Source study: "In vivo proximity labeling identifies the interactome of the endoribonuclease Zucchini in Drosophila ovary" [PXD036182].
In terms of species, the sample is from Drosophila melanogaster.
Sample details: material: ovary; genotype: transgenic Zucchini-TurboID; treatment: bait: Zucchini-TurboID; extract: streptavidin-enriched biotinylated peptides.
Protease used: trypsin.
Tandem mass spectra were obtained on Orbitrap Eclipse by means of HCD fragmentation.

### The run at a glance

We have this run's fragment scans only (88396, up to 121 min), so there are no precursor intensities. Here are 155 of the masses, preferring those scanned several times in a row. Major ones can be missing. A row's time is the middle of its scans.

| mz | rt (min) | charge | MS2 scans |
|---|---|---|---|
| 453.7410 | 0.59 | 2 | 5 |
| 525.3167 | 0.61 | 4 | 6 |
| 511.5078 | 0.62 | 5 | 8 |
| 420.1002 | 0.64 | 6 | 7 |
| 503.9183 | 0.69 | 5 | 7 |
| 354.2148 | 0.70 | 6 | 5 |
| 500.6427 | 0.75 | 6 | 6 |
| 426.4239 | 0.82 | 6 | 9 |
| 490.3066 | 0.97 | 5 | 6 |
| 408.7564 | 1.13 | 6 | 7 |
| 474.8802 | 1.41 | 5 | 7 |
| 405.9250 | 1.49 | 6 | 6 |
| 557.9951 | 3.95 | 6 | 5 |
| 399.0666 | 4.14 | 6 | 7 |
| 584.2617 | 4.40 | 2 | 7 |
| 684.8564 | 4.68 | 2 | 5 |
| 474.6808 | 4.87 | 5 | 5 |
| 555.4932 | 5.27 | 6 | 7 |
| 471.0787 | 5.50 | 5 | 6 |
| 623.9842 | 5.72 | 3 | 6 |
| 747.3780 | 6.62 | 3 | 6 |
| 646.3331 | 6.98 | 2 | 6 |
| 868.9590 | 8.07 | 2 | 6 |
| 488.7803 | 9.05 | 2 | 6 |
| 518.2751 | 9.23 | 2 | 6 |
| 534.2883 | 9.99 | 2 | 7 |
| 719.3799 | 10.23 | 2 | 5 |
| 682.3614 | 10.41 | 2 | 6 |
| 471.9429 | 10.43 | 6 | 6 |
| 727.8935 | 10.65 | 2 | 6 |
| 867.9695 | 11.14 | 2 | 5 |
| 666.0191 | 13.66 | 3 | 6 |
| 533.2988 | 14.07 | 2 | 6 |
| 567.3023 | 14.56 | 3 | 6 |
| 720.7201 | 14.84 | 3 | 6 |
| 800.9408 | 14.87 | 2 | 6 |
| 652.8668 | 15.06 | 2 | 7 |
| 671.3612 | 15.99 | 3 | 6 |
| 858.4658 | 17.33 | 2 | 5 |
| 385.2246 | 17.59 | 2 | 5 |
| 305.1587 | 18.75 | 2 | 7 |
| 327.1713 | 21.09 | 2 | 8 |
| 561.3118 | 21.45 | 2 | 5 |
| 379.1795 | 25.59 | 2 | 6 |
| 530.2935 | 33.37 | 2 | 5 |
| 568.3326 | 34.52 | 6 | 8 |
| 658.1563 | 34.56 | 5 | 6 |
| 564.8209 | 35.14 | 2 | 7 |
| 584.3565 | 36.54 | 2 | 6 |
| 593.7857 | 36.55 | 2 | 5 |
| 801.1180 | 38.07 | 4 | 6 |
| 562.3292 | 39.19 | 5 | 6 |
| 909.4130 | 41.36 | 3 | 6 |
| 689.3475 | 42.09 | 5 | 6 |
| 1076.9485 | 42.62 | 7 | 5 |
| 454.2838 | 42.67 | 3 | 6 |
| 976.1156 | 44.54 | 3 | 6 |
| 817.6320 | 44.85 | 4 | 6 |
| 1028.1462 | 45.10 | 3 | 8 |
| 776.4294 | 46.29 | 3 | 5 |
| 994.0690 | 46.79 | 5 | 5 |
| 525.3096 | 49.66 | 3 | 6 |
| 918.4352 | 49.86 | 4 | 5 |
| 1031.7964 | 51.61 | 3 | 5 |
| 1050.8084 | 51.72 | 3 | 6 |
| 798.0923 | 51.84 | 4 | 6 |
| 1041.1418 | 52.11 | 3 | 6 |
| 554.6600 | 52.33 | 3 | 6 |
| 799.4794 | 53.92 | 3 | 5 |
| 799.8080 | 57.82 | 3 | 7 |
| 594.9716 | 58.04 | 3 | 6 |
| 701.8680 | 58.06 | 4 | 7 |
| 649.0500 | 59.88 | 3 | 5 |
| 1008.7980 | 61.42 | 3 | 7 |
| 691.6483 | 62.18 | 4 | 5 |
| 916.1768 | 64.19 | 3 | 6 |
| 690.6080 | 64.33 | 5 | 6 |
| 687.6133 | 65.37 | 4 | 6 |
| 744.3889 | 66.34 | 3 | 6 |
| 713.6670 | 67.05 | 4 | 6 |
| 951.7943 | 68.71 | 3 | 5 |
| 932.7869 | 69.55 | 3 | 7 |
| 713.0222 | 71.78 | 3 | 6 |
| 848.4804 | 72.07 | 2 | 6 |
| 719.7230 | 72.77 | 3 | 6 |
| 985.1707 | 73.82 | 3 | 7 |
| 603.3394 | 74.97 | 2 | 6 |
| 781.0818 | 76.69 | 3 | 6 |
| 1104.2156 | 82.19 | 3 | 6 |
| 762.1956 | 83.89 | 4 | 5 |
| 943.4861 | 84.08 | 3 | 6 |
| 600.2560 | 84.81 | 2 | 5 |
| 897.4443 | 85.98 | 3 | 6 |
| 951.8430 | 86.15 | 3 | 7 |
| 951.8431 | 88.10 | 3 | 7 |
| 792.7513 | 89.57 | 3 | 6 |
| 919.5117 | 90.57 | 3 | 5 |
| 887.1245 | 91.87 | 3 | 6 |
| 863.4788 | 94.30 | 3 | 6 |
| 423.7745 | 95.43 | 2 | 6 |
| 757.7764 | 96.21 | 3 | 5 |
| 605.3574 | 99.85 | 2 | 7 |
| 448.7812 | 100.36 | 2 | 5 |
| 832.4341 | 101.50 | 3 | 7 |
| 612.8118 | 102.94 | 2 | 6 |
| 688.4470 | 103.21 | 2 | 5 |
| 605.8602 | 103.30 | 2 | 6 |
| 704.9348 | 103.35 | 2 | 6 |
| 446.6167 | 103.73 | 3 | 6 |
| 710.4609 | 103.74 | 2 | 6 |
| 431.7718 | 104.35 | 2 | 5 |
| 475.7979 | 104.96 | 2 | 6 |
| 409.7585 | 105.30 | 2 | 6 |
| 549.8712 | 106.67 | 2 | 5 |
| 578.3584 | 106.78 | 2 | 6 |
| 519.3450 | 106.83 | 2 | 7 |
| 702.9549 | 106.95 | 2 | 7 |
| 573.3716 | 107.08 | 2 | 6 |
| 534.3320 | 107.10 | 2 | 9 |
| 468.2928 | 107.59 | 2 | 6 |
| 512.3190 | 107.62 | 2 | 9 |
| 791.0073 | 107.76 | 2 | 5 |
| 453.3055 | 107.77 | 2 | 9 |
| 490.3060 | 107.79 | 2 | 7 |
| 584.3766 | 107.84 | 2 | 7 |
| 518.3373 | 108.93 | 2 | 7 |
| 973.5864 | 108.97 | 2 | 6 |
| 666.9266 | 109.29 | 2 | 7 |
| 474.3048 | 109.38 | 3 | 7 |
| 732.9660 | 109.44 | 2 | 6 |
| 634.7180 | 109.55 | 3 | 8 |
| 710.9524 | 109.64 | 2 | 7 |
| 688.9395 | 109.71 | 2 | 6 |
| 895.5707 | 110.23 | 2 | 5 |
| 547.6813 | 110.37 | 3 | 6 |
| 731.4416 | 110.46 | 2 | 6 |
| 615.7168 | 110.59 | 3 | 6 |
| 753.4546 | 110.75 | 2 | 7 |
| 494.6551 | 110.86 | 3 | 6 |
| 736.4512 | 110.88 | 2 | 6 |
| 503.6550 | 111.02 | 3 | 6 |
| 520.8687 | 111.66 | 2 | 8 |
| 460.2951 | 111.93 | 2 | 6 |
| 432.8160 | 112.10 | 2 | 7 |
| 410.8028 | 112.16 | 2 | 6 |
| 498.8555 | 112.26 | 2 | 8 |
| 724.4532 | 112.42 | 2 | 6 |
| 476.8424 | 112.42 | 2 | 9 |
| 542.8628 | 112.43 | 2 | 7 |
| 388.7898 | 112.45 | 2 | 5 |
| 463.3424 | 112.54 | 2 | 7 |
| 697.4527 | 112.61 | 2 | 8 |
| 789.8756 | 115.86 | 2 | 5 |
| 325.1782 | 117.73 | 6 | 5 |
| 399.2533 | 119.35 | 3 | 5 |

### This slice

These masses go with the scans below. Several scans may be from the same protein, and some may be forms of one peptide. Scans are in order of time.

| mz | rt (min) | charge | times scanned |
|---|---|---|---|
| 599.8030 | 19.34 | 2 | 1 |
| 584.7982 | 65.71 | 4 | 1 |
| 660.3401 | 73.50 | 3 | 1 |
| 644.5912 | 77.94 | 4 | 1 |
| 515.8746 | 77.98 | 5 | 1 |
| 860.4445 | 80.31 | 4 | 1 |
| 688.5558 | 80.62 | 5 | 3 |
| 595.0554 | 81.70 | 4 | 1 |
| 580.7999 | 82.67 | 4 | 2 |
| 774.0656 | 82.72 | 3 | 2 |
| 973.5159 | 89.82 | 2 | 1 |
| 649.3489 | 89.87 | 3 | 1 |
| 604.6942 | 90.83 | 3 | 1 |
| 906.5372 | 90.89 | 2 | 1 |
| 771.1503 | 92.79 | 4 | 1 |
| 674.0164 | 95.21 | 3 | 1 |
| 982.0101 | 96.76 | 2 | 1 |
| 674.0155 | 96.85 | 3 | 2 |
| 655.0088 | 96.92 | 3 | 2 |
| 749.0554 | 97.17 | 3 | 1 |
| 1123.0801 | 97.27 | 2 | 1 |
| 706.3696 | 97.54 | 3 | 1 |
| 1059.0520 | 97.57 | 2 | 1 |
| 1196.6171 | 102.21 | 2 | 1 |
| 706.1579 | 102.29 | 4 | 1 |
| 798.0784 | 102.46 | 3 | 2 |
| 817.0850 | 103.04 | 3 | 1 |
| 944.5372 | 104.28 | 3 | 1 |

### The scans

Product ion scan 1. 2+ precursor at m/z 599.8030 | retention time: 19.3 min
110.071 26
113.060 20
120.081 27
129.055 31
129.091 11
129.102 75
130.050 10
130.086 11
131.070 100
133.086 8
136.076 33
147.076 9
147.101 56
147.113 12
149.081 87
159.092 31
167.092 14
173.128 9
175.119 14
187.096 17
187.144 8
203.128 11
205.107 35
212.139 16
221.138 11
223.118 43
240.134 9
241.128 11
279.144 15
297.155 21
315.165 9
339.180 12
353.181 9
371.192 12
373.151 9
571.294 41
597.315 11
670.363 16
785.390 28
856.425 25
Labelled peaks: 175.119 (y1), 571.294 (y7), 670.363 (y8), 785.390 (y9), 856.425 (y10), 129.102 (a2), 373.151 (int WAD), 159.092 (immonium W)
Shortlist:
1) GVWADVGGGGPAR, probability 90%

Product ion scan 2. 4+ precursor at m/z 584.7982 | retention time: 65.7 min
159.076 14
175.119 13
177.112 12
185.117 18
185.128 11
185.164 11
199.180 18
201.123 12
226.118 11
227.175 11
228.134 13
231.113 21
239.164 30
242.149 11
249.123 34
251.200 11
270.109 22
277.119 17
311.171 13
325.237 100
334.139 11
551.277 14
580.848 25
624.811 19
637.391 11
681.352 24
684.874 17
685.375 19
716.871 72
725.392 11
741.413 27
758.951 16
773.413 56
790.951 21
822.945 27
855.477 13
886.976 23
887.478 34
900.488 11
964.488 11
Labelled peaks: 964.488 (y8), 551.277 (y9²⁺), 624.811 (y10²⁺), 681.352 (y11²⁺), 716.871 (y12²⁺), 773.413 (y13²⁺), 822.945 (y14²⁺), 886.976 (y16²⁺), 159.076 (b2), 900.488 (y8-CH4SO), 684.874 (y12-CH4SO²⁺), 741.413 (y13-CH4SO²⁺), 790.951 (y14-CH4SO²⁺), 270.109 (b3-H2O), 228.134 (int GAV), 334.139 (int FEG), 685.375 (y12-CH4SO²⁺ 13C), 887.478 (y16²⁺ 13C)
Shortlist:
1) GTEFEGAVIALFHLM[Oxidation]ATRNDK, probability 90%

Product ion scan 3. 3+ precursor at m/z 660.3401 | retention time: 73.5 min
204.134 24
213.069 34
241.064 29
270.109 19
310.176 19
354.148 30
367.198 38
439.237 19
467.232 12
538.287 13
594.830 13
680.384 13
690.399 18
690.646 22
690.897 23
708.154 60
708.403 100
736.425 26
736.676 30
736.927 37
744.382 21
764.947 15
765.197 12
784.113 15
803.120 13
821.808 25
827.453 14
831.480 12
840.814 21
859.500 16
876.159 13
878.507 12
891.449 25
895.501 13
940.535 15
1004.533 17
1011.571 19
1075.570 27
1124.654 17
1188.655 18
Labelled peaks: 744.382 (y6), 891.449 (y7), 1004.533 (y8), 1075.570 (y9), 538.287 (y9²⁺), 1188.655 (y10), 594.830 (y10²⁺), 680.384 (y6-CH4SO), 827.453 (y7-CH4SO), 940.535 (y8-CH4SO), 1011.571 (y9-CH4SO), 1124.654 (y10-CH4SO), 270.109 (b3-H2O)
Shortlist:
1) GTEFEGAVIALFHLM[Oxidation]ATR, probability 90%

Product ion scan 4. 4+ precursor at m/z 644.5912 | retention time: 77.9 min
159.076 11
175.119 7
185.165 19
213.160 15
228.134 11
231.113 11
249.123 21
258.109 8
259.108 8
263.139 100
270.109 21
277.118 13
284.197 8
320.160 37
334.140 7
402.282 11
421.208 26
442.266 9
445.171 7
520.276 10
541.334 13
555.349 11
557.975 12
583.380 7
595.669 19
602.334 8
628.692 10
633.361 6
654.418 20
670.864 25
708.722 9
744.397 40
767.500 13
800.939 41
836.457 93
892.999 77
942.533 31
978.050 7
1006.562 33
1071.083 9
Against scan 2, this peptide measures about 239.17 Da heavier. The peaks in common include scan 2's b2. Shifted by that mass, divided by the ion's charge: that scan's y9²⁺ to 670.864 (y11²⁺ here), y10²⁺ to 744.397 (y12²⁺ here), y11²⁺ to 800.939 (y13²⁺ here), y12²⁺ to 836.457 (y14²⁺ here), y13²⁺ to 892.999 (y15²⁺ here).
Labelled peaks: 175.119 (y1), 402.282 (y3), 602.334 (y10²⁺), 670.864 (y11²⁺), 744.397 (y12²⁺), 800.939 (y13²⁺), 836.457 (y14²⁺), 557.975 (y14³⁺), 892.999 (y15²⁺), 595.669 (y15³⁺), 942.533 (y16²⁺), 628.692 (y16³⁺), 978.050 (y17²⁺), 1006.562 (y18²⁺), 1071.083 (y19²⁺), 159.076 (b2), 270.109 (b3-H2O), 185.165 (int VI-CO), 213.160 (int VI), 228.134 (int GAV), 249.123 (int EF-CO), 258.109 (int EGA), 259.108 (int EF-H2O), 277.118 (int EF), 284.197 (int AVI), 334.140 (int FEG)
Shortlist:
1) GTEFEGAVIALFHLMATRNDKVR, probability 99%

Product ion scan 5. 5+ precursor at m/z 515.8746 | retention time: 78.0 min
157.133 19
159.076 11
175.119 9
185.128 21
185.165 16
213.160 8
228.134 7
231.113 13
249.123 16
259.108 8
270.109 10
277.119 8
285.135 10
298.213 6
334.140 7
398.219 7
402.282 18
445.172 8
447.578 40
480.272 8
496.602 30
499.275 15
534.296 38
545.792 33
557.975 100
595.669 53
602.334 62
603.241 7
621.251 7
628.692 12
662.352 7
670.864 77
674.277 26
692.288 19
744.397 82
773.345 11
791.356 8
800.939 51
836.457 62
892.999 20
Same neutral mass as scan 4, in a different charge state and at about the same time. Recurring here: that scan's y11²⁺, y12²⁺, y13²⁺, y14²⁺, y14³⁺, y15²⁺, y15³⁺ and y16³⁺.
Labelled peaks: 175.119 (y1), 402.282 (y3), 480.272 (y8²⁺), 545.792 (y9²⁺), 602.334 (y10²⁺), 670.864 (y11²⁺), 447.578 (y11³⁺), 744.397 (y12²⁺), 496.602 (y12³⁺), 800.939 (y13²⁺), 534.296 (y13³⁺), 836.457 (y14²⁺), 557.975 (y14³⁺), 892.999 (y15²⁺), 595.669 (y15³⁺), 628.692 (y16³⁺), 159.076 (b2), 621.251 (b6), 692.288 (b7), 791.356 (b8), 662.352 (y11-NH3²⁺), 270.109 (b3-H2O), 603.241 (b6-H2O), 674.277 (b7-H2O), 773.345 (b8-H2O), 157.133 (int IA-CO), 185.128 (int IA), 185.165 (int VI-CO), 213.160 (int VI), 228.134 (int GAV), 249.123 (int EF-CO), 259.108 (int EF-H2O), 277.119 (int EF), 285.135 (int FH), 298.213 (int IAL), 334.140 (int FEG), 398.219 (int LFH)
Shortlist:
1) GTEFEGAVIALFHLMATRNDKVR, probability 99%

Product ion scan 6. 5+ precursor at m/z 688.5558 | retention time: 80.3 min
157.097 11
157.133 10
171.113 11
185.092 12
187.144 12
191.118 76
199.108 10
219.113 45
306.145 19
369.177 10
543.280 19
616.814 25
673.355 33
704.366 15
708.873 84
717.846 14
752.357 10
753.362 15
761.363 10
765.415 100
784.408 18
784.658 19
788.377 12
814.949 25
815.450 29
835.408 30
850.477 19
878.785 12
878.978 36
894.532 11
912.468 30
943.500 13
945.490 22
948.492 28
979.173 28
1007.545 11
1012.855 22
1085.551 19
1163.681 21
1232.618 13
Labelled peaks: 835.408 (y7), 948.492 (y8), 1085.551 (y9), 543.280 (y9²⁺), 1232.618 (y10), 616.814 (y10²⁺), 673.355 (y11²⁺), 708.873 (y12²⁺), 765.415 (y13²⁺), 814.949 (y14²⁺), 878.978 (y16²⁺), 943.500 (y17²⁺), 878.785 (y24³⁺), 945.490 (y26³⁺), 979.173 (y27³⁺), 1012.855 (y28³⁺), 219.113 (b2), 306.145 (b3), 704.366 (b7), 912.468 (b26³⁺), 191.118 (a2), 157.097 (int SP-CO), 171.113 (int AV), 185.092 (int SP), 199.108 (int PT), 815.450 (y14²⁺ 13C)
Shortlist:
1) AFSPTTVTTGRGTEFEGAVIALFHLMATRNDK, probability 99%

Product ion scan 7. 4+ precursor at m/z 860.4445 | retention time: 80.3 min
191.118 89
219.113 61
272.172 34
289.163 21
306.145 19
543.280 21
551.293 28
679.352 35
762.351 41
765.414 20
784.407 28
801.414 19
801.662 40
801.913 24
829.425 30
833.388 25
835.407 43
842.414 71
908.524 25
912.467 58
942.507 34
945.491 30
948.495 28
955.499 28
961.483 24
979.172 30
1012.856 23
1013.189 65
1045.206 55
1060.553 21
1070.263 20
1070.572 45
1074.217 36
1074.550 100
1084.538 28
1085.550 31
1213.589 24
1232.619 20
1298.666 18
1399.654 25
The same neutral mass as scan 6, in a different charge state and at about the same time. Shared peaks include scan 6's y8, y9, y9²⁺, y10, y13²⁺, y26³⁺, y27³⁺ and y28³⁺.
Labelled peaks: 835.407 (y7), 948.495 (y8), 1085.550 (y9), 543.280 (y9²⁺), 1232.619 (y10), 765.414 (y13²⁺), 945.491 (y26³⁺), 979.172 (y27³⁺), 1012.856 (y28³⁺), 1045.206 (y29³⁺), 1074.217 (y30³⁺), 219.113 (b2), 306.145 (b3), 912.467 (b26³⁺), 833.388 (b16-NH3²⁺), 191.118 (a2), 1013.189 (y28³⁺ 13C), 1074.550 (y30³⁺ 13C)
Shortlist:
1) AFSPTTVTTGRGTEFEGAVIALFHLMATRNDK, probability 90%
Probable second peptide in the scan: MDRALLELQLDAEELYQTFQR/3 at m/z 861.44, with 551.293 (y4), 679.352 (y5), 829.425 (b7), 842.414 (y6), 942.507 (b8), 955.499 (y7), 1070.572 (b9), 1084.538 (y8), 1213.589 (y9), 1399.654 (y11)

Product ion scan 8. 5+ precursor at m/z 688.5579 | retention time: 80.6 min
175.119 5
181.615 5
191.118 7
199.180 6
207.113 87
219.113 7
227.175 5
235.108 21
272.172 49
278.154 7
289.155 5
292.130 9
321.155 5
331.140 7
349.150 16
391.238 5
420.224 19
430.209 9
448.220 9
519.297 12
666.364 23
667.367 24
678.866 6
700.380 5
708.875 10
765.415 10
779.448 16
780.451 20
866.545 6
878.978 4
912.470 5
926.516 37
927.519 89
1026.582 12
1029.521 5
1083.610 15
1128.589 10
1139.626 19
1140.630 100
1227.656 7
The same neutral mass as scan 7, at another charge and at about the same time. The peaks in common include that scan's b2, b26³⁺ and y13²⁺.
Labelled peaks: 708.875 (y12²⁺), 765.415 (y13²⁺), 878.978 (y16²⁺), 219.113 (b2), 912.470 (b26³⁺), 191.118 (a2)
Shortlist:
1) AFSPTTVTTGRGTEFEGAVIALFHLMATRNDK, probability 60%
Probable second peptide in the scan: SFGGVFLFGALMK/2 at m/z 687.37, with 235.108 (b2), 278.154 (y2), 292.130 (b3), 349.150 (b4), 391.238 (y3), 448.220 (b5), 519.297 (y5), 666.364 (y6), 779.448 (y7), 926.516 (y8), 1139.626 (y11)

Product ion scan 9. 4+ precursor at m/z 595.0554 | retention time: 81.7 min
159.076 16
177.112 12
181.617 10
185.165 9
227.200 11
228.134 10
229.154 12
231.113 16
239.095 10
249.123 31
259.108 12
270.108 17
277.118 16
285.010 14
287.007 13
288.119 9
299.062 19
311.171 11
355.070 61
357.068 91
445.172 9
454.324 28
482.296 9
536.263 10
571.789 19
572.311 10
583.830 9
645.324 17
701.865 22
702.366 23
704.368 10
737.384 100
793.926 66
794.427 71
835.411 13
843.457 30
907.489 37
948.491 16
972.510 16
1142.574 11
Against scan 2, the neutral mass is about 41.03 Da heavier. Recurring here: that scan's b2. Shifted by that mass, divided by the ion's charge: that scan's y9²⁺ to 571.789, y10²⁺ to 645.324, y11²⁺ to 701.865, y12²⁺ to 737.384, y13²⁺ to 793.926.
Labelled peaks: 704.368 (y6), 835.411 (y7), 948.491 (y8), 1142.574 (y9), 571.789 (y9²⁺), 645.324 (y10²⁺), 701.865 (y11²⁺), 737.384 (y12²⁺), 793.926 (y13²⁺), 843.457 (y14²⁺), 907.489 (y16²⁺), 159.076 (b2), 288.119 (b3), 270.108 (b3-H2O), 228.134 (int GAV), 249.123 (int EF-CO), 259.108 (int EF-H2O), 277.118 (int EF), 702.366 (y11²⁺ 13C), 794.427 (y13²⁺ 13C)
Shortlist:
1) GTEFEGAVIALFH[Carbamidomethyl]LMATRNDK, probability 90%

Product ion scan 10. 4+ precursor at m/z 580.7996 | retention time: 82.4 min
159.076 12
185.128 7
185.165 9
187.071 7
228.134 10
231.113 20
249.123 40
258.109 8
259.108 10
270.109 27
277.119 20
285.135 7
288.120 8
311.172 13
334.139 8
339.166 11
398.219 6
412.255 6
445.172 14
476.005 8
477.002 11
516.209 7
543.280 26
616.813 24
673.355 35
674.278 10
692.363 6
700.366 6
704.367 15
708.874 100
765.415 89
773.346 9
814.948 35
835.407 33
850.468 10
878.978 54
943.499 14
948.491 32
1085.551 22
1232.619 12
Relative to scan 9, the neutral mass is about 57.02 Da lighter. The peaks in common include scan 9's b2, b3, y6, y7 and y8. Moved by the same mass, divided by the ion's charge: scan 9's y9 to 1085.551, y9²⁺ to 543.280, y10²⁺ to 616.813, y11²⁺ to 673.355, y12²⁺ to 708.874.
Labelled peaks: 704.367 (y6), 835.407 (y7), 948.491 (y8), 1085.551 (y9), 543.280 (y9²⁺), 1232.619 (y10), 616.813 (y10²⁺), 673.355 (y11²⁺), 708.874 (y12²⁺), 765.415 (y13²⁺), 814.948 (y14²⁺), 850.468 (y15²⁺), 878.978 (y16²⁺), 943.499 (y17²⁺), 159.076 (b2), 288.120 (b3), 700.366 (y12-NH3²⁺), 270.109 (b3-H2O), 674.278 (b7-H2O), 773.346 (b8-H2O), 185.128 (int IA), 187.071 (int EG), 228.134 (int GAV), 249.123 (int EF-CO), 258.109 (int EGA), 259.108 (int EF-H2O), 277.119 (int EF), 285.135 (int FH), 334.139 (int FEG), 398.219 (int LFH)
Shortlist:
1) GTEFEGAVIALFHLMATRNDK, probability 99%

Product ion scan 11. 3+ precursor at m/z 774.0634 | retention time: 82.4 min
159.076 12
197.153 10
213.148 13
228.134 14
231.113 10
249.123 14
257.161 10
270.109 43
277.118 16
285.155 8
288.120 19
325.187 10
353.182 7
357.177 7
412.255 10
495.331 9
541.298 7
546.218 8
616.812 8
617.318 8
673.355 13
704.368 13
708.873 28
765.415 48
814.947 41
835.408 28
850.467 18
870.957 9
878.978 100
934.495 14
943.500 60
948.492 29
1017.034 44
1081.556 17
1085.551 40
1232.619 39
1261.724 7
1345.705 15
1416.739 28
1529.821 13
The same neutral mass as scan 10, at another charge and at about the same time. Recurring here: scan 10's y10²⁺, y11²⁺, y12²⁺, y13²⁺, y14²⁺, y15²⁺, y16²⁺ and y17²⁺.
Labelled peaks: 704.368 (y6), 835.408 (y7), 948.492 (y8), 1085.551 (y9), 1232.619 (y10), 616.812 (y10²⁺), 1345.705 (y11), 673.355 (y11²⁺), 1416.739 (y12), 708.873 (y12²⁺), 1529.821 (y13), 765.415 (y13²⁺), 814.947 (y14²⁺), 850.467 (y15²⁺), 878.978 (y16²⁺), 943.500 (y17²⁺), 1017.034 (y18²⁺), 1081.556 (y19²⁺), 159.076 (b2), 288.120 (b3), 934.495 (y17-H2O²⁺), 270.109 (b3-H2O), 546.218 (b5-H2O), 228.134 (int GAV), 249.123 (int EF-CO), 277.118 (int EF), 357.177 (int EGAV), 617.318 (y10²⁺ 13C)
Shortlist:
1) GTEFEGAVIALFHLMATRNDK, probability 99%

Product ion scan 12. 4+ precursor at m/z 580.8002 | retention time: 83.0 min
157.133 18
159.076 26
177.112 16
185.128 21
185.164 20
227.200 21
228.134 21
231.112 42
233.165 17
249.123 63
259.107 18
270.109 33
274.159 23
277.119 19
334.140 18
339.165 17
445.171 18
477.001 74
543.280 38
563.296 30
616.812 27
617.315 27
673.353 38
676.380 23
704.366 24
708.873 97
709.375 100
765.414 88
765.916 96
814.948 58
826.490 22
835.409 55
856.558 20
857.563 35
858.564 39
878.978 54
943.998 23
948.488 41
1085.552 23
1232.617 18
The same precursor as scan 10. Shared peaks include that scan's y9²⁺, y10, y10²⁺, y11²⁺, y12²⁺, y13²⁺, y14²⁺ and y16²⁺.
Labelled peaks: 704.366 (y6), 835.409 (y7), 948.488 (y8), 1085.552 (y9), 543.280 (y9²⁺), 1232.617 (y10), 616.812 (y10²⁺), 673.353 (y11²⁺), 708.873 (y12²⁺), 765.414 (y13²⁺), 814.948 (y14²⁺), 878.978 (y16²⁺), 159.076 (b2), 270.109 (b3-H2O), 157.133 (int IA-CO), 185.128 (int IA), 228.134 (int GAV), 249.123 (int EF-CO), 259.107 (int EF-H2O), 277.119 (int EF), 334.140 (int FEG), 617.315 (y10²⁺ 13C), 709.375 (y12²⁺ 13C), 765.916 (y13²⁺ 13C)
Shortlist:
1) GTEFEGAVIALFHLMATRNDK, probability 99%

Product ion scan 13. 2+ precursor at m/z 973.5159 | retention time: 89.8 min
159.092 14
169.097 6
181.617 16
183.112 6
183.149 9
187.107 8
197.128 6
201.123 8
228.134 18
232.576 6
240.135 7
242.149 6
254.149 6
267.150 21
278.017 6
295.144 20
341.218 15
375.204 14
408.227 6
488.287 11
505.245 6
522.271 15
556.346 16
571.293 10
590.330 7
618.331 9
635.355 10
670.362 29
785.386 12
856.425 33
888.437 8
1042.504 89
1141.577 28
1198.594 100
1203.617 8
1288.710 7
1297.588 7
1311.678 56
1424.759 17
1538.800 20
Compared with scan 1, the neutral mass is about 747.43 Da heavier. The peaks in common include that scan's y7, y8, y9 and y10.
Labelled peaks: 571.293 (y7), 670.362 (y8), 785.386 (y9), 856.425 (y10), 1042.504 (y11), 1141.577 (y12), 1198.594 (y13), 1311.678 (y14), 1424.759 (y15), 1538.800 (y16), 295.144 (b2), 408.227 (b3), 522.271 (b4), 635.355 (b5), 505.245 (b4-NH3), 618.331 (b5-NH3), 267.150 (a2), 169.097 (int PA), 228.134 (int IN), 341.218 (int INL), 375.204 (int FIN), 488.287 (int FINL), 159.092 (immonium W)
Shortlist:
1) FFINLLGVWADVGGGGPAR, probability 99%

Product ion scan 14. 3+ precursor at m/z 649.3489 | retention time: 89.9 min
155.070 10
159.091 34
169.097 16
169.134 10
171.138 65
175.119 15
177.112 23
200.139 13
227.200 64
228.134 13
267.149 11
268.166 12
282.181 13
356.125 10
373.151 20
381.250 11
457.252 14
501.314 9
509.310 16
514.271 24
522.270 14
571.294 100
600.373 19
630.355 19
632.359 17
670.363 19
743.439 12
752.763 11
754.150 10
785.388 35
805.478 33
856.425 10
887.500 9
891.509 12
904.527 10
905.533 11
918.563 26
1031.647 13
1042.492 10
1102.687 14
The same neutral mass as scan 13, at another charge and at about the same time. Shared peaks include scan 13's b4, y7, y8, y9 and y10.
Labelled peaks: 175.119 (y1), 457.252 (y5), 514.271 (y6), 571.294 (y7), 670.363 (y8), 785.388 (y9), 856.425 (y10), 522.270 (b4), 904.527 (b8), 887.500 (b8-NH3), 267.149 (a2), 373.151 (int WAD), 159.091 (immonium W), 905.533 (b8 13C)
Shortlist:
1) FFINLLGVWADVGGGGPAR, probability 99%

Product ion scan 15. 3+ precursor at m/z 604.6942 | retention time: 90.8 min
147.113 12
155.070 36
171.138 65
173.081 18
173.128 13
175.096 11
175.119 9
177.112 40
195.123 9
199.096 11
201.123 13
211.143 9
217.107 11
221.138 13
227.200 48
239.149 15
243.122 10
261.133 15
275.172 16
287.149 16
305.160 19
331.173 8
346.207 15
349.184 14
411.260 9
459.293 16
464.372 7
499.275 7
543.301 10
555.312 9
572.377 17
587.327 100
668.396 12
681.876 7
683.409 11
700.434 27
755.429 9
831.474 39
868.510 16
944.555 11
Labelled peaks: 147.113 (y1), 275.172 (y3), 346.207 (y4), 459.293 (y5), 572.377 (y6), 700.434 (y7), 831.474 (y8), 944.555 (y9), 201.123 (b2), 411.260 (b4), 755.429 (b8), 868.510 (b9), 683.409 (y7-NH3), 173.128 (a2), 555.312 (int PIVTSG)
Shortlist:
1) ISPIVTSGLIMQLLAGAK, probability 99%

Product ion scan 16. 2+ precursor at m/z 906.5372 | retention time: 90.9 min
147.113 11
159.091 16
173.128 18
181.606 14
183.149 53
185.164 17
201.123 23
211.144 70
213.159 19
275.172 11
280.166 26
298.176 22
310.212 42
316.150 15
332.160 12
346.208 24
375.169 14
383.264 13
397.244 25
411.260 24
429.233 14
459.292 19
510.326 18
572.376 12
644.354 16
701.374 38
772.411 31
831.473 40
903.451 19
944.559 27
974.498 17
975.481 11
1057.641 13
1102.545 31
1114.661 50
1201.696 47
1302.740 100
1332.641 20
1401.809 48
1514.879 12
Same neutral mass as scan 15, at another charge and at about the same time. Recurring here: that scan's b4, y1, y3, y4, y5, y6, y8 and y9.
Labelled peaks: 147.113 (y1), 275.172 (y3), 346.208 (y4), 459.292 (y5), 572.376 (y6), 831.473 (y8), 944.559 (y9), 1057.641 (y10), 1114.661 (y11), 1201.696 (y12), 1302.740 (y13), 1401.809 (y14), 201.123 (b2), 298.176 (b3), 411.260 (b4), 510.326 (b5), 280.166 (b3-H2O), 173.128 (a2), 383.264 (a4), 183.149 (int PI-CO), 185.164 (int IV-CO), 211.144 (int PI), 213.159 (int IV), 310.212 (int PIV), 397.244 (int SPIV)
Shortlist:
1) ISPIVTSGLIMQLLAGAK, probability 99%

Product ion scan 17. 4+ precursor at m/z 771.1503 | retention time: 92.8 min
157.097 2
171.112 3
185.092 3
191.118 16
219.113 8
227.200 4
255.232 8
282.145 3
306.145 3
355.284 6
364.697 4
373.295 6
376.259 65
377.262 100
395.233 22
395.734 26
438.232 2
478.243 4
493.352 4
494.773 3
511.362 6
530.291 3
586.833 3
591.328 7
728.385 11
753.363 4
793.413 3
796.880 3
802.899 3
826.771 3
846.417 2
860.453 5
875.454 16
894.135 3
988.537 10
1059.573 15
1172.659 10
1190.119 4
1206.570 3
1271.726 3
Against scan 6, the neutral mass is about 357.17 Da lighter. The peaks in common include that scan's b2 and b3. Moved by the same mass, divided by the ion's charge: scan 6's y7 to 478.243 (y4 here), y8 to 591.328 (y5 here), y9 to 728.385 (y6 here), y9²⁺ to 364.697 (y6²⁺ here), y10 to 875.454 (y7 here).
Labelled peaks: 478.243 (y4), 591.328 (y5), 728.385 (y6), 364.697 (y6²⁺), 875.454 (y7), 438.232 (y7²⁺), 988.537 (y8), 494.773 (y8²⁺), 1059.573 (y9), 530.291 (y9²⁺), 1172.659 (y10), 586.833 (y10²⁺), 1271.726 (y11), 793.413 (y22³⁺), 219.113 (b2), 306.145 (b3), 191.118 (a2)
Shortlist:
1) AFSPTTVTTGRGTEFEGAVIALFHLMATR, probability 90%

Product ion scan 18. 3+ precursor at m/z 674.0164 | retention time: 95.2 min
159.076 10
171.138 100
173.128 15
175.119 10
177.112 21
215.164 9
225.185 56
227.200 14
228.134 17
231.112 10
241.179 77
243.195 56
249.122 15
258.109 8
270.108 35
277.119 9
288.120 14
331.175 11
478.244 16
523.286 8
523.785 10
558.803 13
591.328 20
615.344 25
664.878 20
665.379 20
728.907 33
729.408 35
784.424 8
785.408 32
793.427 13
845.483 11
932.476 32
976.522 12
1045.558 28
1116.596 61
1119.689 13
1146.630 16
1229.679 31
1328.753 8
Relative to scan 3, the neutral mass is about 41.03 Da heavier. Moved by the same mass, divided by the ion's charge: scan 3's y6 to 785.408, y7 to 932.476, y8 to 1045.558, y9 to 1116.596, y9²⁺ to 558.803.
Labelled peaks: 175.119 (y1), 478.244 (y4), 591.328 (y5), 785.408 (y6), 932.476 (y7), 1045.558 (y8), 523.286 (y8²⁺), 1116.596 (y9), 558.803 (y9²⁺), 1229.679 (y10), 615.344 (y10²⁺), 1328.753 (y11), 664.878 (y11²⁺), 728.907 (y13²⁺), 793.427 (y14²⁺), 159.076 (b2), 288.120 (b3), 231.112 (y4-NH3²⁺), 784.424 (y14-H2O²⁺), 270.108 (b3-H2O), 228.134 (int GAV), 249.122 (int EF-CO), 258.109 (int EGA), 277.119 (int EF), 523.785 (y8²⁺ 13C), 665.379 (y11²⁺ 13C), 729.408 (y13²⁺ 13C)
Shortlist:
1) GTEFEGAVIALFH[Carbamidomethyl]LMATR, probability 90%

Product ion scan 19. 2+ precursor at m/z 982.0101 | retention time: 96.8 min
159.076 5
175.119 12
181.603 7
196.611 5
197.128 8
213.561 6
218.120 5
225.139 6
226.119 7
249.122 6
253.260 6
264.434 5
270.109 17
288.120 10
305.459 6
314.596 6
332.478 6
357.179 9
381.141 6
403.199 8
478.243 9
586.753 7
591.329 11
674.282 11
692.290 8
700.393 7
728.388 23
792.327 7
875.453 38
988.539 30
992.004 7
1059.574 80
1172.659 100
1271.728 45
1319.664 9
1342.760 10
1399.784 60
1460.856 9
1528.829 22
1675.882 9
Relative to scan 18, the neutral mass is about 57.02 Da lighter. Recurring here: scan 18's b2, b3, y1, y4 and y5. Shifted by that mass: scan 18's y6 to 728.388, y7 to 875.453, y8 to 988.539, y9 to 1059.574, y10 to 1172.659.
Labelled peaks: 175.119 (y1), 478.243 (y4), 591.329 (y5), 728.388 (y6), 875.453 (y7), 988.539 (y8), 1059.574 (y9), 1172.659 (y10), 1271.728 (y11), 1342.760 (y12), 1399.784 (y13), 700.393 (y13²⁺), 1528.829 (y14), 1675.882 (y15), 159.076 (b2), 288.120 (b3), 692.290 (b7), 270.109 (b3-H2O), 674.282 (b7-H2O), 357.179 (int EGAV)
Shortlist:
1) GTEFEGAVIALFHLMATR, probability 99%

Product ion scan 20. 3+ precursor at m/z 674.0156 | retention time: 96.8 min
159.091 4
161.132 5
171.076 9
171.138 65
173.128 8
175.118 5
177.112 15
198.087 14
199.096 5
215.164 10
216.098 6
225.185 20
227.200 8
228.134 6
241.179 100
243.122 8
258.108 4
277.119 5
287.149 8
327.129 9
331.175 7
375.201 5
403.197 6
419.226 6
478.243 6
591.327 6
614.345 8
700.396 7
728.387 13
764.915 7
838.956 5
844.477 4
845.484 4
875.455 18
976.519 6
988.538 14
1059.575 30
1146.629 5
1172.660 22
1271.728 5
Same precursor as scan 18, but 2 min later. A modification may sit on another residue here, which would move the fragments between the two sites. The peaks in common include scan 18's y1, y4 and y5.
Labelled peaks: 175.118 (y1), 478.243 (y4), 591.327 (y5), 728.387 (y6), 875.455 (y7), 988.538 (y8), 1059.575 (y9), 1172.660 (y10), 1271.728 (y11), 700.396 (y13²⁺), 764.915 (y14²⁺), 216.098 (b2), 198.087 (b2-H2O), 327.129 (b3-H2O), 228.134 (int GAV), 258.108 (int EGA)
Shortlist:
1) [Carbamidomethyl]-GTEFEGAVIALFHLMATR, probability 70%

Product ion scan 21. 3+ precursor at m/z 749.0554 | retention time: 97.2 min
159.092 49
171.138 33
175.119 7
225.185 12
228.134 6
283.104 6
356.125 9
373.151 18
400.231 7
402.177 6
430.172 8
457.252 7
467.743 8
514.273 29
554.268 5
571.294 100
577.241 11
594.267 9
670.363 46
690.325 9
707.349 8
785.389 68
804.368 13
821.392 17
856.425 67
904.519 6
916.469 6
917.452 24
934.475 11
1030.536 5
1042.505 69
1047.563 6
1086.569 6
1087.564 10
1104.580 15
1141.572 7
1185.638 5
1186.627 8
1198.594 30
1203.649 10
Compared with scan 14, this peptide measures about 299.12 Da heavier. Shared peaks include that scan's y1, y5, y6, y7, y8, y9 and y10. Moved by the same mass: scan 14's b4 to 821.392 (b7 here), b8 to 1203.649 (b11 here).
Labelled peaks: 175.119 (y1), 400.231 (y4), 457.252 (y5), 514.273 (y6), 571.294 (y7), 670.363 (y8), 785.389 (y9), 856.425 (y10), 1042.505 (y11), 1141.572 (y12), 1198.594 (y13), 1030.536 (y20²⁺), 594.267 (b5), 707.349 (b6), 821.392 (b7), 934.475 (b8), 1047.563 (b9), 1104.580 (b10), 1203.649 (b11), 554.268 (y7-NH3), 283.104 (b3-NH3), 430.172 (b4-NH3), 577.241 (b5-NH3), 690.325 (b6-NH3), 804.368 (b7-NH3), 916.469 (b8-H2O), 917.452 (b8-NH3), 1086.569 (b10-H2O), 1087.564 (b10-NH3), 1185.638 (b11-H2O), 1186.627 (b11-NH3), 228.134 (int IN), 373.151 (int WAD), 159.092 (immonium W)
Shortlist:
1) QGNFFINLLGVWADVGGGGPAR, probability 99%

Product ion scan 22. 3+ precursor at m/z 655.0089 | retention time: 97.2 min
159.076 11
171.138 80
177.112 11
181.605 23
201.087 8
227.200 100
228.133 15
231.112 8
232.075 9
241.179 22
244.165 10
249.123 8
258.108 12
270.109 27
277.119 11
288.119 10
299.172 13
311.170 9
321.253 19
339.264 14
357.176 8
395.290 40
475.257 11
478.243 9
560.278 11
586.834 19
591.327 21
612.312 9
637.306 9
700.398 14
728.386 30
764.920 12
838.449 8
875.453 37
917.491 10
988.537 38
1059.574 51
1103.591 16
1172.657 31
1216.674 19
The same neutral mass as scan 19, at another charge and at about the same time. The peaks in common include that scan's y4, y5, y6, y7, y8, y9, y10 and y13²⁺.
Labelled peaks: 478.243 (y4), 591.327 (y5), 728.386 (y6), 875.453 (y7), 988.537 (y8), 1059.574 (y9), 1172.657 (y10), 586.834 (y10²⁺), 700.398 (y13²⁺), 764.920 (y14²⁺), 838.449 (y15²⁺), 159.076 (b2), 288.119 (b3), 231.112 (y4-NH3²⁺), 270.109 (b3-H2O), 258.108 (int EGA), 357.176 (int EGAV)
Shortlist:
1) GTEFEGAVIALFHLMATR, probability 99%
Probable second peptide in the scan: INALTAAAEAAC[Carbamidomethyl]MILSVDETIKSPK/4 at m/z 655.10, with 228.133 (b2), 244.165 (y2), 299.172 (b3), 917.491 (y8), 1103.591 (y10), 1216.674 (y11)

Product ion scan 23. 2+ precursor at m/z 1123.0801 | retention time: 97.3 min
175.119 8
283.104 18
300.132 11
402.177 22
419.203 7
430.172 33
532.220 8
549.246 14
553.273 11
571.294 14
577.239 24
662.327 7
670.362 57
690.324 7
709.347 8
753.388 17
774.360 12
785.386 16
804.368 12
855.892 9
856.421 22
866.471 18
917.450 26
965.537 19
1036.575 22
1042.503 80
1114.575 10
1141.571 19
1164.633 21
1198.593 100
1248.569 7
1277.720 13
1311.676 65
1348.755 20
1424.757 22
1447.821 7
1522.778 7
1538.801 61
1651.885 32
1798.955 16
The same neutral mass as scan 21, in a different charge state and at about the same time. Recurring here: that scan's y1, y7, y8, y9, y10, y11, y12 and y13.
Labelled peaks: 175.119 (y1), 571.294 (y7), 670.362 (y8), 785.386 (y9), 856.421 (y10), 1042.503 (y11), 1141.571 (y12), 1198.593 (y13), 1311.676 (y14), 1424.757 (y15), 1538.801 (y16), 1651.885 (y17), 1798.955 (y18), 300.132 (b3), 283.104 (b3-NH3), 430.172 (b4-NH3), 577.239 (b5-NH3), 690.324 (b6-NH3), 804.368 (b7-NH3), 917.450 (b8-NH3)
Shortlist:
1) QGNFFINLLGVWADVGGGGPAR, probability 99%

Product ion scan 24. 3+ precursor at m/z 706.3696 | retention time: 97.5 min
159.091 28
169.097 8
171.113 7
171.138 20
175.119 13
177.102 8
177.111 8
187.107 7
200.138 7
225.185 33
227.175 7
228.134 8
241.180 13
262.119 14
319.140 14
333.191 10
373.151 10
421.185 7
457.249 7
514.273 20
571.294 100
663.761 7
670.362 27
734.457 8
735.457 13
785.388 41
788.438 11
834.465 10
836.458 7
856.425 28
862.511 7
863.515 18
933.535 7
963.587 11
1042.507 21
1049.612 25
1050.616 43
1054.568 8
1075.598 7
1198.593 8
Relative to scan 21, the neutral mass is about 128.06 Da lighter. The peaks in common include that scan's y5, y6, y7, y8, y9, y10, y11 and y13. Shifted by that mass: that scan's b11 to 1075.598 (b10 here).
Labelled peaks: 175.119 (y1), 457.249 (y5), 514.273 (y6), 571.294 (y7), 670.362 (y8), 785.388 (y9), 856.425 (y10), 1042.507 (y11), 1198.593 (y13), 319.140 (b3), 1075.598 (b10), 169.097 (int PA), 171.113 (int LG), 200.138 (int IN-CO), 227.175 (int LL), 228.134 (int IN), 262.119 (int NF), 373.151 (int WAD), 159.091 (immonium W)
Shortlist:
1) GNFFINLLGVWADVGGGGPAR, probability 99%

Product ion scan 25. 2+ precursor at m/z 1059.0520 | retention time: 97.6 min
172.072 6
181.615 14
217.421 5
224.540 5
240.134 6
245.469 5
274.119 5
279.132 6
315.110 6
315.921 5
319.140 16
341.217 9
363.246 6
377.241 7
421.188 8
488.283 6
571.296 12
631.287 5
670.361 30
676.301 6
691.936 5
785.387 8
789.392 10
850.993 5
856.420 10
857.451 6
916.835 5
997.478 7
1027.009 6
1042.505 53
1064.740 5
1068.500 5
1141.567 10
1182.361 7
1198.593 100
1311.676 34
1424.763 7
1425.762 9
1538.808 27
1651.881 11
The same neutral mass as scan 24, in a different charge state and at about the same time. The peaks in common include scan 24's b3, y7, y8, y9, y10, y11 and y13.
Labelled peaks: 571.296 (y7), 670.361 (y8), 785.387 (y9), 856.420 (y10), 1042.505 (y11), 1141.567 (y12), 1198.593 (y13), 1311.676 (y14), 1424.763 (y15), 1538.808 (y16), 1651.881 (y17), 172.072 (b2), 319.140 (b3), 676.301 (b6-NH3), 789.392 (b7-NH3), 341.217 (int INL), 488.283 (int FINL), 1425.762 (y15 13C)
Shortlist:
1) GNFFINLLGVWADVGGGGPAR, probability 99%

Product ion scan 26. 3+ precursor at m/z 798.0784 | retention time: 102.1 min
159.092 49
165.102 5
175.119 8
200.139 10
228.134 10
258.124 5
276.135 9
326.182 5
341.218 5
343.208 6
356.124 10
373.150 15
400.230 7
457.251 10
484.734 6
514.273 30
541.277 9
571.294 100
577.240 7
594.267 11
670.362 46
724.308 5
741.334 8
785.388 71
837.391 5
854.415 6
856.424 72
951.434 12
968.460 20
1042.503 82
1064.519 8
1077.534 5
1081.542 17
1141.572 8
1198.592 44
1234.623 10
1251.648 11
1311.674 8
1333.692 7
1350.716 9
Compared with scan 23, this peptide measures about 147.07 Da heavier. The peaks in common include scan 23's y7, y8, y9, y10, y11, y12, y13 and y14.
Labelled peaks: 175.119 (y1), 343.208 (y3), 400.230 (y4), 457.251 (y5), 514.273 (y6), 571.294 (y7), 670.362 (y8), 785.388 (y9), 856.424 (y10), 1042.503 (y11), 1141.572 (y12), 1198.592 (y13), 1311.674 (y14), 276.135 (b2), 594.267 (b5), 741.334 (b6), 854.415 (b7), 968.460 (b8), 1081.542 (b9), 1251.648 (b11), 1350.716 (b12), 326.182 (y3-NH3), 258.124 (b2-H2O), 577.240 (b5-NH3), 724.308 (b6-NH3), 837.391 (b7-NH3), 951.434 (b8-NH3), 1064.519 (b9-NH3), 1234.623 (b11-NH3), 1333.692 (b12-NH3), 200.139 (int IN-CO), 228.134 (int IN), 341.218 (int INL), 373.150 (int WAD), 159.092 (immonium W)
Shortlist:
1) FQGNFFINLLGVWADVGGGGPAR, probability 99%

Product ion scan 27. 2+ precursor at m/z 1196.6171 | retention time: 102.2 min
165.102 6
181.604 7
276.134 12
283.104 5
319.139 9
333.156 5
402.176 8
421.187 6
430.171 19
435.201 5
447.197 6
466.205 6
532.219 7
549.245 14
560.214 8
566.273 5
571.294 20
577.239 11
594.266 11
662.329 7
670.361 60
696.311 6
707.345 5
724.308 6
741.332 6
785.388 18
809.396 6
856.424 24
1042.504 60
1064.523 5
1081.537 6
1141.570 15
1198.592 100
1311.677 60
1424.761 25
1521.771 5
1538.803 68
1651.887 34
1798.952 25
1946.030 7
The same neutral mass as scan 26, at another charge and at about the same time. Recurring here: scan 26's y7, y8, y9, y10, y11, y12, y13 and y14.
Labelled peaks: 571.294 (y7), 670.361 (y8), 785.388 (y9), 856.424 (y10), 1042.504 (y11), 1141.570 (y12), 1198.592 (y13), 1311.677 (y14), 1424.761 (y15), 1538.803 (y16), 1651.887 (y17), 1798.952 (y18), 1946.030 (y19), 276.134 (b2), 333.156 (b3), 447.197 (b4), 594.266 (b5), 741.332 (b6), 1081.537 (b9), 1521.771 (y16-NH3), 430.171 (b4-NH3), 577.239 (b5-NH3), 724.308 (b6-NH3), 1064.523 (b9-NH3), 566.273 (a5), 319.139 (int GNF), 466.205 (int GNFF)
Shortlist:
1) FQGNFFINLLGVWADVGGGGPAR, probability 99%

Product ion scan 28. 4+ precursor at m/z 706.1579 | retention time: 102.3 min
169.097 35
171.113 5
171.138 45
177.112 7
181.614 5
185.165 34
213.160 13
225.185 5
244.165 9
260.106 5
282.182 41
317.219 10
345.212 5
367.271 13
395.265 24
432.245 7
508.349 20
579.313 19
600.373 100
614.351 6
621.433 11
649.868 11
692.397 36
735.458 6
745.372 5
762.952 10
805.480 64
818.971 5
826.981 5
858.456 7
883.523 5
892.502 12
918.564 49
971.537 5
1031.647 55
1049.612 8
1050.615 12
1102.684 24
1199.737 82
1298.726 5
Labelled peaks: 244.165 (y2), 345.212 (y3), 745.372 (y7), 858.456 (y8), 971.537 (y9), 614.351 (y12²⁺), 1298.726 (y13), 649.868 (y13²⁺), 762.952 (y15²⁺), 826.981 (y16²⁺), 892.502 (y17²⁺), 171.113 (b2)
Shortlist:
1) GISPIVTSGLIMQLLAGAKIIEVGDTPK, probability 90%

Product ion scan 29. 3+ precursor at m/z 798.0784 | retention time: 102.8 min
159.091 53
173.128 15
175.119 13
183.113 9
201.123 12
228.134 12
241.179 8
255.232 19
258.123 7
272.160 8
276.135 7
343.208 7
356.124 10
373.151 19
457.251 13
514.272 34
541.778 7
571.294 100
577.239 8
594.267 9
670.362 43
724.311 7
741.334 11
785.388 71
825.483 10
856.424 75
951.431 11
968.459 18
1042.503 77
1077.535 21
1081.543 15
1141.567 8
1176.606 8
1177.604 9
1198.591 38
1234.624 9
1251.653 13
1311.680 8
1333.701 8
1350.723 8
Same precursor as scan 26. The peaks in common include scan 26's y7, y8, y9, y10, y11, y12, y13 and y14.
Labelled peaks: 175.119 (y1), 343.208 (y3), 457.251 (y5), 514.272 (y6), 571.294 (y7), 670.362 (y8), 785.388 (y9), 856.424 (y10), 1042.503 (y11), 1141.567 (y12), 1198.591 (y13), 1311.680 (y14), 276.135 (b2), 594.267 (b5), 741.334 (b6), 968.459 (b8), 1081.543 (b9), 1251.653 (b11), 1350.723 (b12), 258.123 (b2-H2O), 577.239 (b5-NH3), 724.311 (b6-NH3), 951.431 (b8-NH3), 1177.604 (b10-NH3), 1234.624 (b11-NH3), 1333.701 (b12-NH3), 228.134 (int IN), 373.151 (int WAD), 159.091 (immonium W)
Shortlist:
1) FQGNFFINLLGVWADVGGGGPAR, probability 99%

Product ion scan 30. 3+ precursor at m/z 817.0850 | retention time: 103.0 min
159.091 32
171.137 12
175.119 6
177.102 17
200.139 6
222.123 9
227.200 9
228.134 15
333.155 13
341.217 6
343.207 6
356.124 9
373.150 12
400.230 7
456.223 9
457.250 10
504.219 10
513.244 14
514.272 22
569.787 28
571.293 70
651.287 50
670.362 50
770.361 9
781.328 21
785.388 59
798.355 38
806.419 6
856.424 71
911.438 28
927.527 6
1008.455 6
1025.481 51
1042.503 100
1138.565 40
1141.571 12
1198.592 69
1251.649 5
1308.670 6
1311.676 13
Labelled peaks: 175.119 (y1), 343.207 (y3), 400.230 (y4), 457.250 (y5), 514.272 (y6), 571.293 (y7), 670.362 (y8), 785.388 (y9), 856.424 (y10), 1042.503 (y11), 1141.571 (y12), 1198.592 (y13), 1311.676 (y14), 333.155 (b2), 504.219 (b4), 651.287 (b5), 798.355 (b6), 911.438 (b7), 1025.481 (b8), 1138.565 (b9), 1251.649 (b10), 1308.670 (b11), 513.244 (y11-NH3²⁺), 373.150 (b3-NH3), 781.328 (b6-NH3), 1008.455 (b8-NH3), 177.102 (a1), 770.361 (a6), 200.139 (int IN-CO), 228.134 (int IN), 341.217 (int INL), 159.091 (immonium W)
Shortlist:
1) [Carbamidomethyl]-FQGNFFINLLGVWADVGGGGPAR, probability 50%

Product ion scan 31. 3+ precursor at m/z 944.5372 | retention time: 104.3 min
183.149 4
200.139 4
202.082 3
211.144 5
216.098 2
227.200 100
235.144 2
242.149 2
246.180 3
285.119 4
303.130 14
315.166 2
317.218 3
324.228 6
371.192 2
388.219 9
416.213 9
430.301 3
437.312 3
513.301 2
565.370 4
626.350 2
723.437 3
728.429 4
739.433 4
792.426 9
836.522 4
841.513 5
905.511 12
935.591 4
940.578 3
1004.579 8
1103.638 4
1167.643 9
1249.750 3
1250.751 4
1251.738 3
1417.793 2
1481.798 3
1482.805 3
Labelled peaks: 246.180 (y2), 317.218 (y3), 430.301 (y4), 792.426 (y7), 905.511 (y8), 1004.579 (y9), 1167.643 (y10), 1481.798 (y13), 303.130 (b3), 416.213 (b4), 626.350 (b6), 739.433 (b7), 1251.738 (b12), 728.429 (y7-CH4SO), 841.513 (y8-CH4SO), 940.578 (y9-CH4SO), 1103.638 (y10-CH4SO), 1417.793 (y13-CH4SO), 285.119 (b3-H2O), 388.219 (a4), 315.166 (int SNI), 324.228 (int IPI), 437.312 (int IPII), 565.370 (int PIILQ), 1482.805 (y13 13C)
Shortlist:
1) TSNIPIILQSALVSNLYVISQM[Oxidation]LAVK, probability 99%

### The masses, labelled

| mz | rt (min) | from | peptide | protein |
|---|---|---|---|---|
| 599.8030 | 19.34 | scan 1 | GVWADVGGGGPAR | Sec61alpha |
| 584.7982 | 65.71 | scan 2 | GTEFEGAVIALFHLM[Oxidation]ATRNDK | Sec61alpha |
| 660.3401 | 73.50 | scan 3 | GTEFEGAVIALFHLM[Oxidation]ATR | Sec61alpha |
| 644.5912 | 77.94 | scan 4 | GTEFEGAVIALFHLMATRNDKVR | Sec61alpha |
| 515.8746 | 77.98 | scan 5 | GTEFEGAVIALFHLMATRNDKVR | Sec61alpha |
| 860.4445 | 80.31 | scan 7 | AFSPTTVTTGRGTEFEGAVIALFHLMATRNDK | Sec61alpha |
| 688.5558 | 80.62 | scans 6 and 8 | AFSPTTVTTGRGTEFEGAVIALFHLMATRNDK | Sec61alpha |
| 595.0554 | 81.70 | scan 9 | GTEFEGAVIALFH[Carbamidomethyl]LMATRNDK | Sec61alpha |
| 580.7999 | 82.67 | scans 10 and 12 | GTEFEGAVIALFHLMATRNDK | Sec61alpha |
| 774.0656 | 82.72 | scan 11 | GTEFEGAVIALFHLMATRNDK | Sec61alpha |
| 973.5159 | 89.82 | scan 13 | FFINLLGVWADVGGGGPAR | Sec61alpha |
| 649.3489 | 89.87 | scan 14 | FFINLLGVWADVGGGGPAR | Sec61alpha |
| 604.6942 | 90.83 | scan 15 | ISPIVTSGLIMQLLAGAK | Sec61alpha |
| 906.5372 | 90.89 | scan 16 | ISPIVTSGLIMQLLAGAK | Sec61alpha |
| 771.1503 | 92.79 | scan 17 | AFSPTTVTTGRGTEFEGAVIALFHLMATR | Sec61alpha |
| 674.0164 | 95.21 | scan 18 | GTEFEGAVIALFH[Carbamidomethyl]LMATR | Sec61alpha |
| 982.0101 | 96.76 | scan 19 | GTEFEGAVIALFHLMATR | Sec61alpha |
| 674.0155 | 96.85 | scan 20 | [Carbamidomethyl]-GTEFEGAVIALFHLMATR (uncertain) | Sec61alpha, if the peptide is right |
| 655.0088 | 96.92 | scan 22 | GTEFEGAVIALFHLMATR | Sec61alpha |
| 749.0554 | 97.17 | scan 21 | QGNFFINLLGVWADVGGGGPAR | Sec61alpha |
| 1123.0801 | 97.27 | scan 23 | QGNFFINLLGVWADVGGGGPAR | Sec61alpha |
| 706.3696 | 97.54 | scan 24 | GNFFINLLGVWADVGGGGPAR | Sec61alpha |
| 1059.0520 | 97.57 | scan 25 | GNFFINLLGVWADVGGGGPAR | Sec61alpha |
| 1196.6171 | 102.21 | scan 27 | FQGNFFINLLGVWADVGGGGPAR | Sec61alpha |
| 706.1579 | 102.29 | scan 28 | GISPIVTSGLIMQLLAGAKIIEVGDTPK | Sec61alpha |
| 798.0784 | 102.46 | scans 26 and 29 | FQGNFFINLLGVWADVGGGGPAR | Sec61alpha |
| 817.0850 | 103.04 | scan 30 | [Carbamidomethyl]-FQGNFFINLLGVWADVGGGGPAR (only a guess) | Sec61alpha, if the peptide is right |
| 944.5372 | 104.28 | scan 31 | TSNIPIILQSALVSNLYVISQM[Oxidation]LAVK | Sec61alpha |

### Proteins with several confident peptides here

- Scans 1, 2, 3, 4, 5, 6, 7, 9, 10, 11, 12, 13, 14, 15, 16, 17, 18, 19, 21, 22, 23, 24, 25, 26, 27, 28, 29 and 31: 13 peptides of DSec61alpha (Sec61alpha, Q8STG9). These scans cover residues 80-107, 195-228 and 286-334 of its 476 residues. Scans 8, 20 and 30 may belong here too.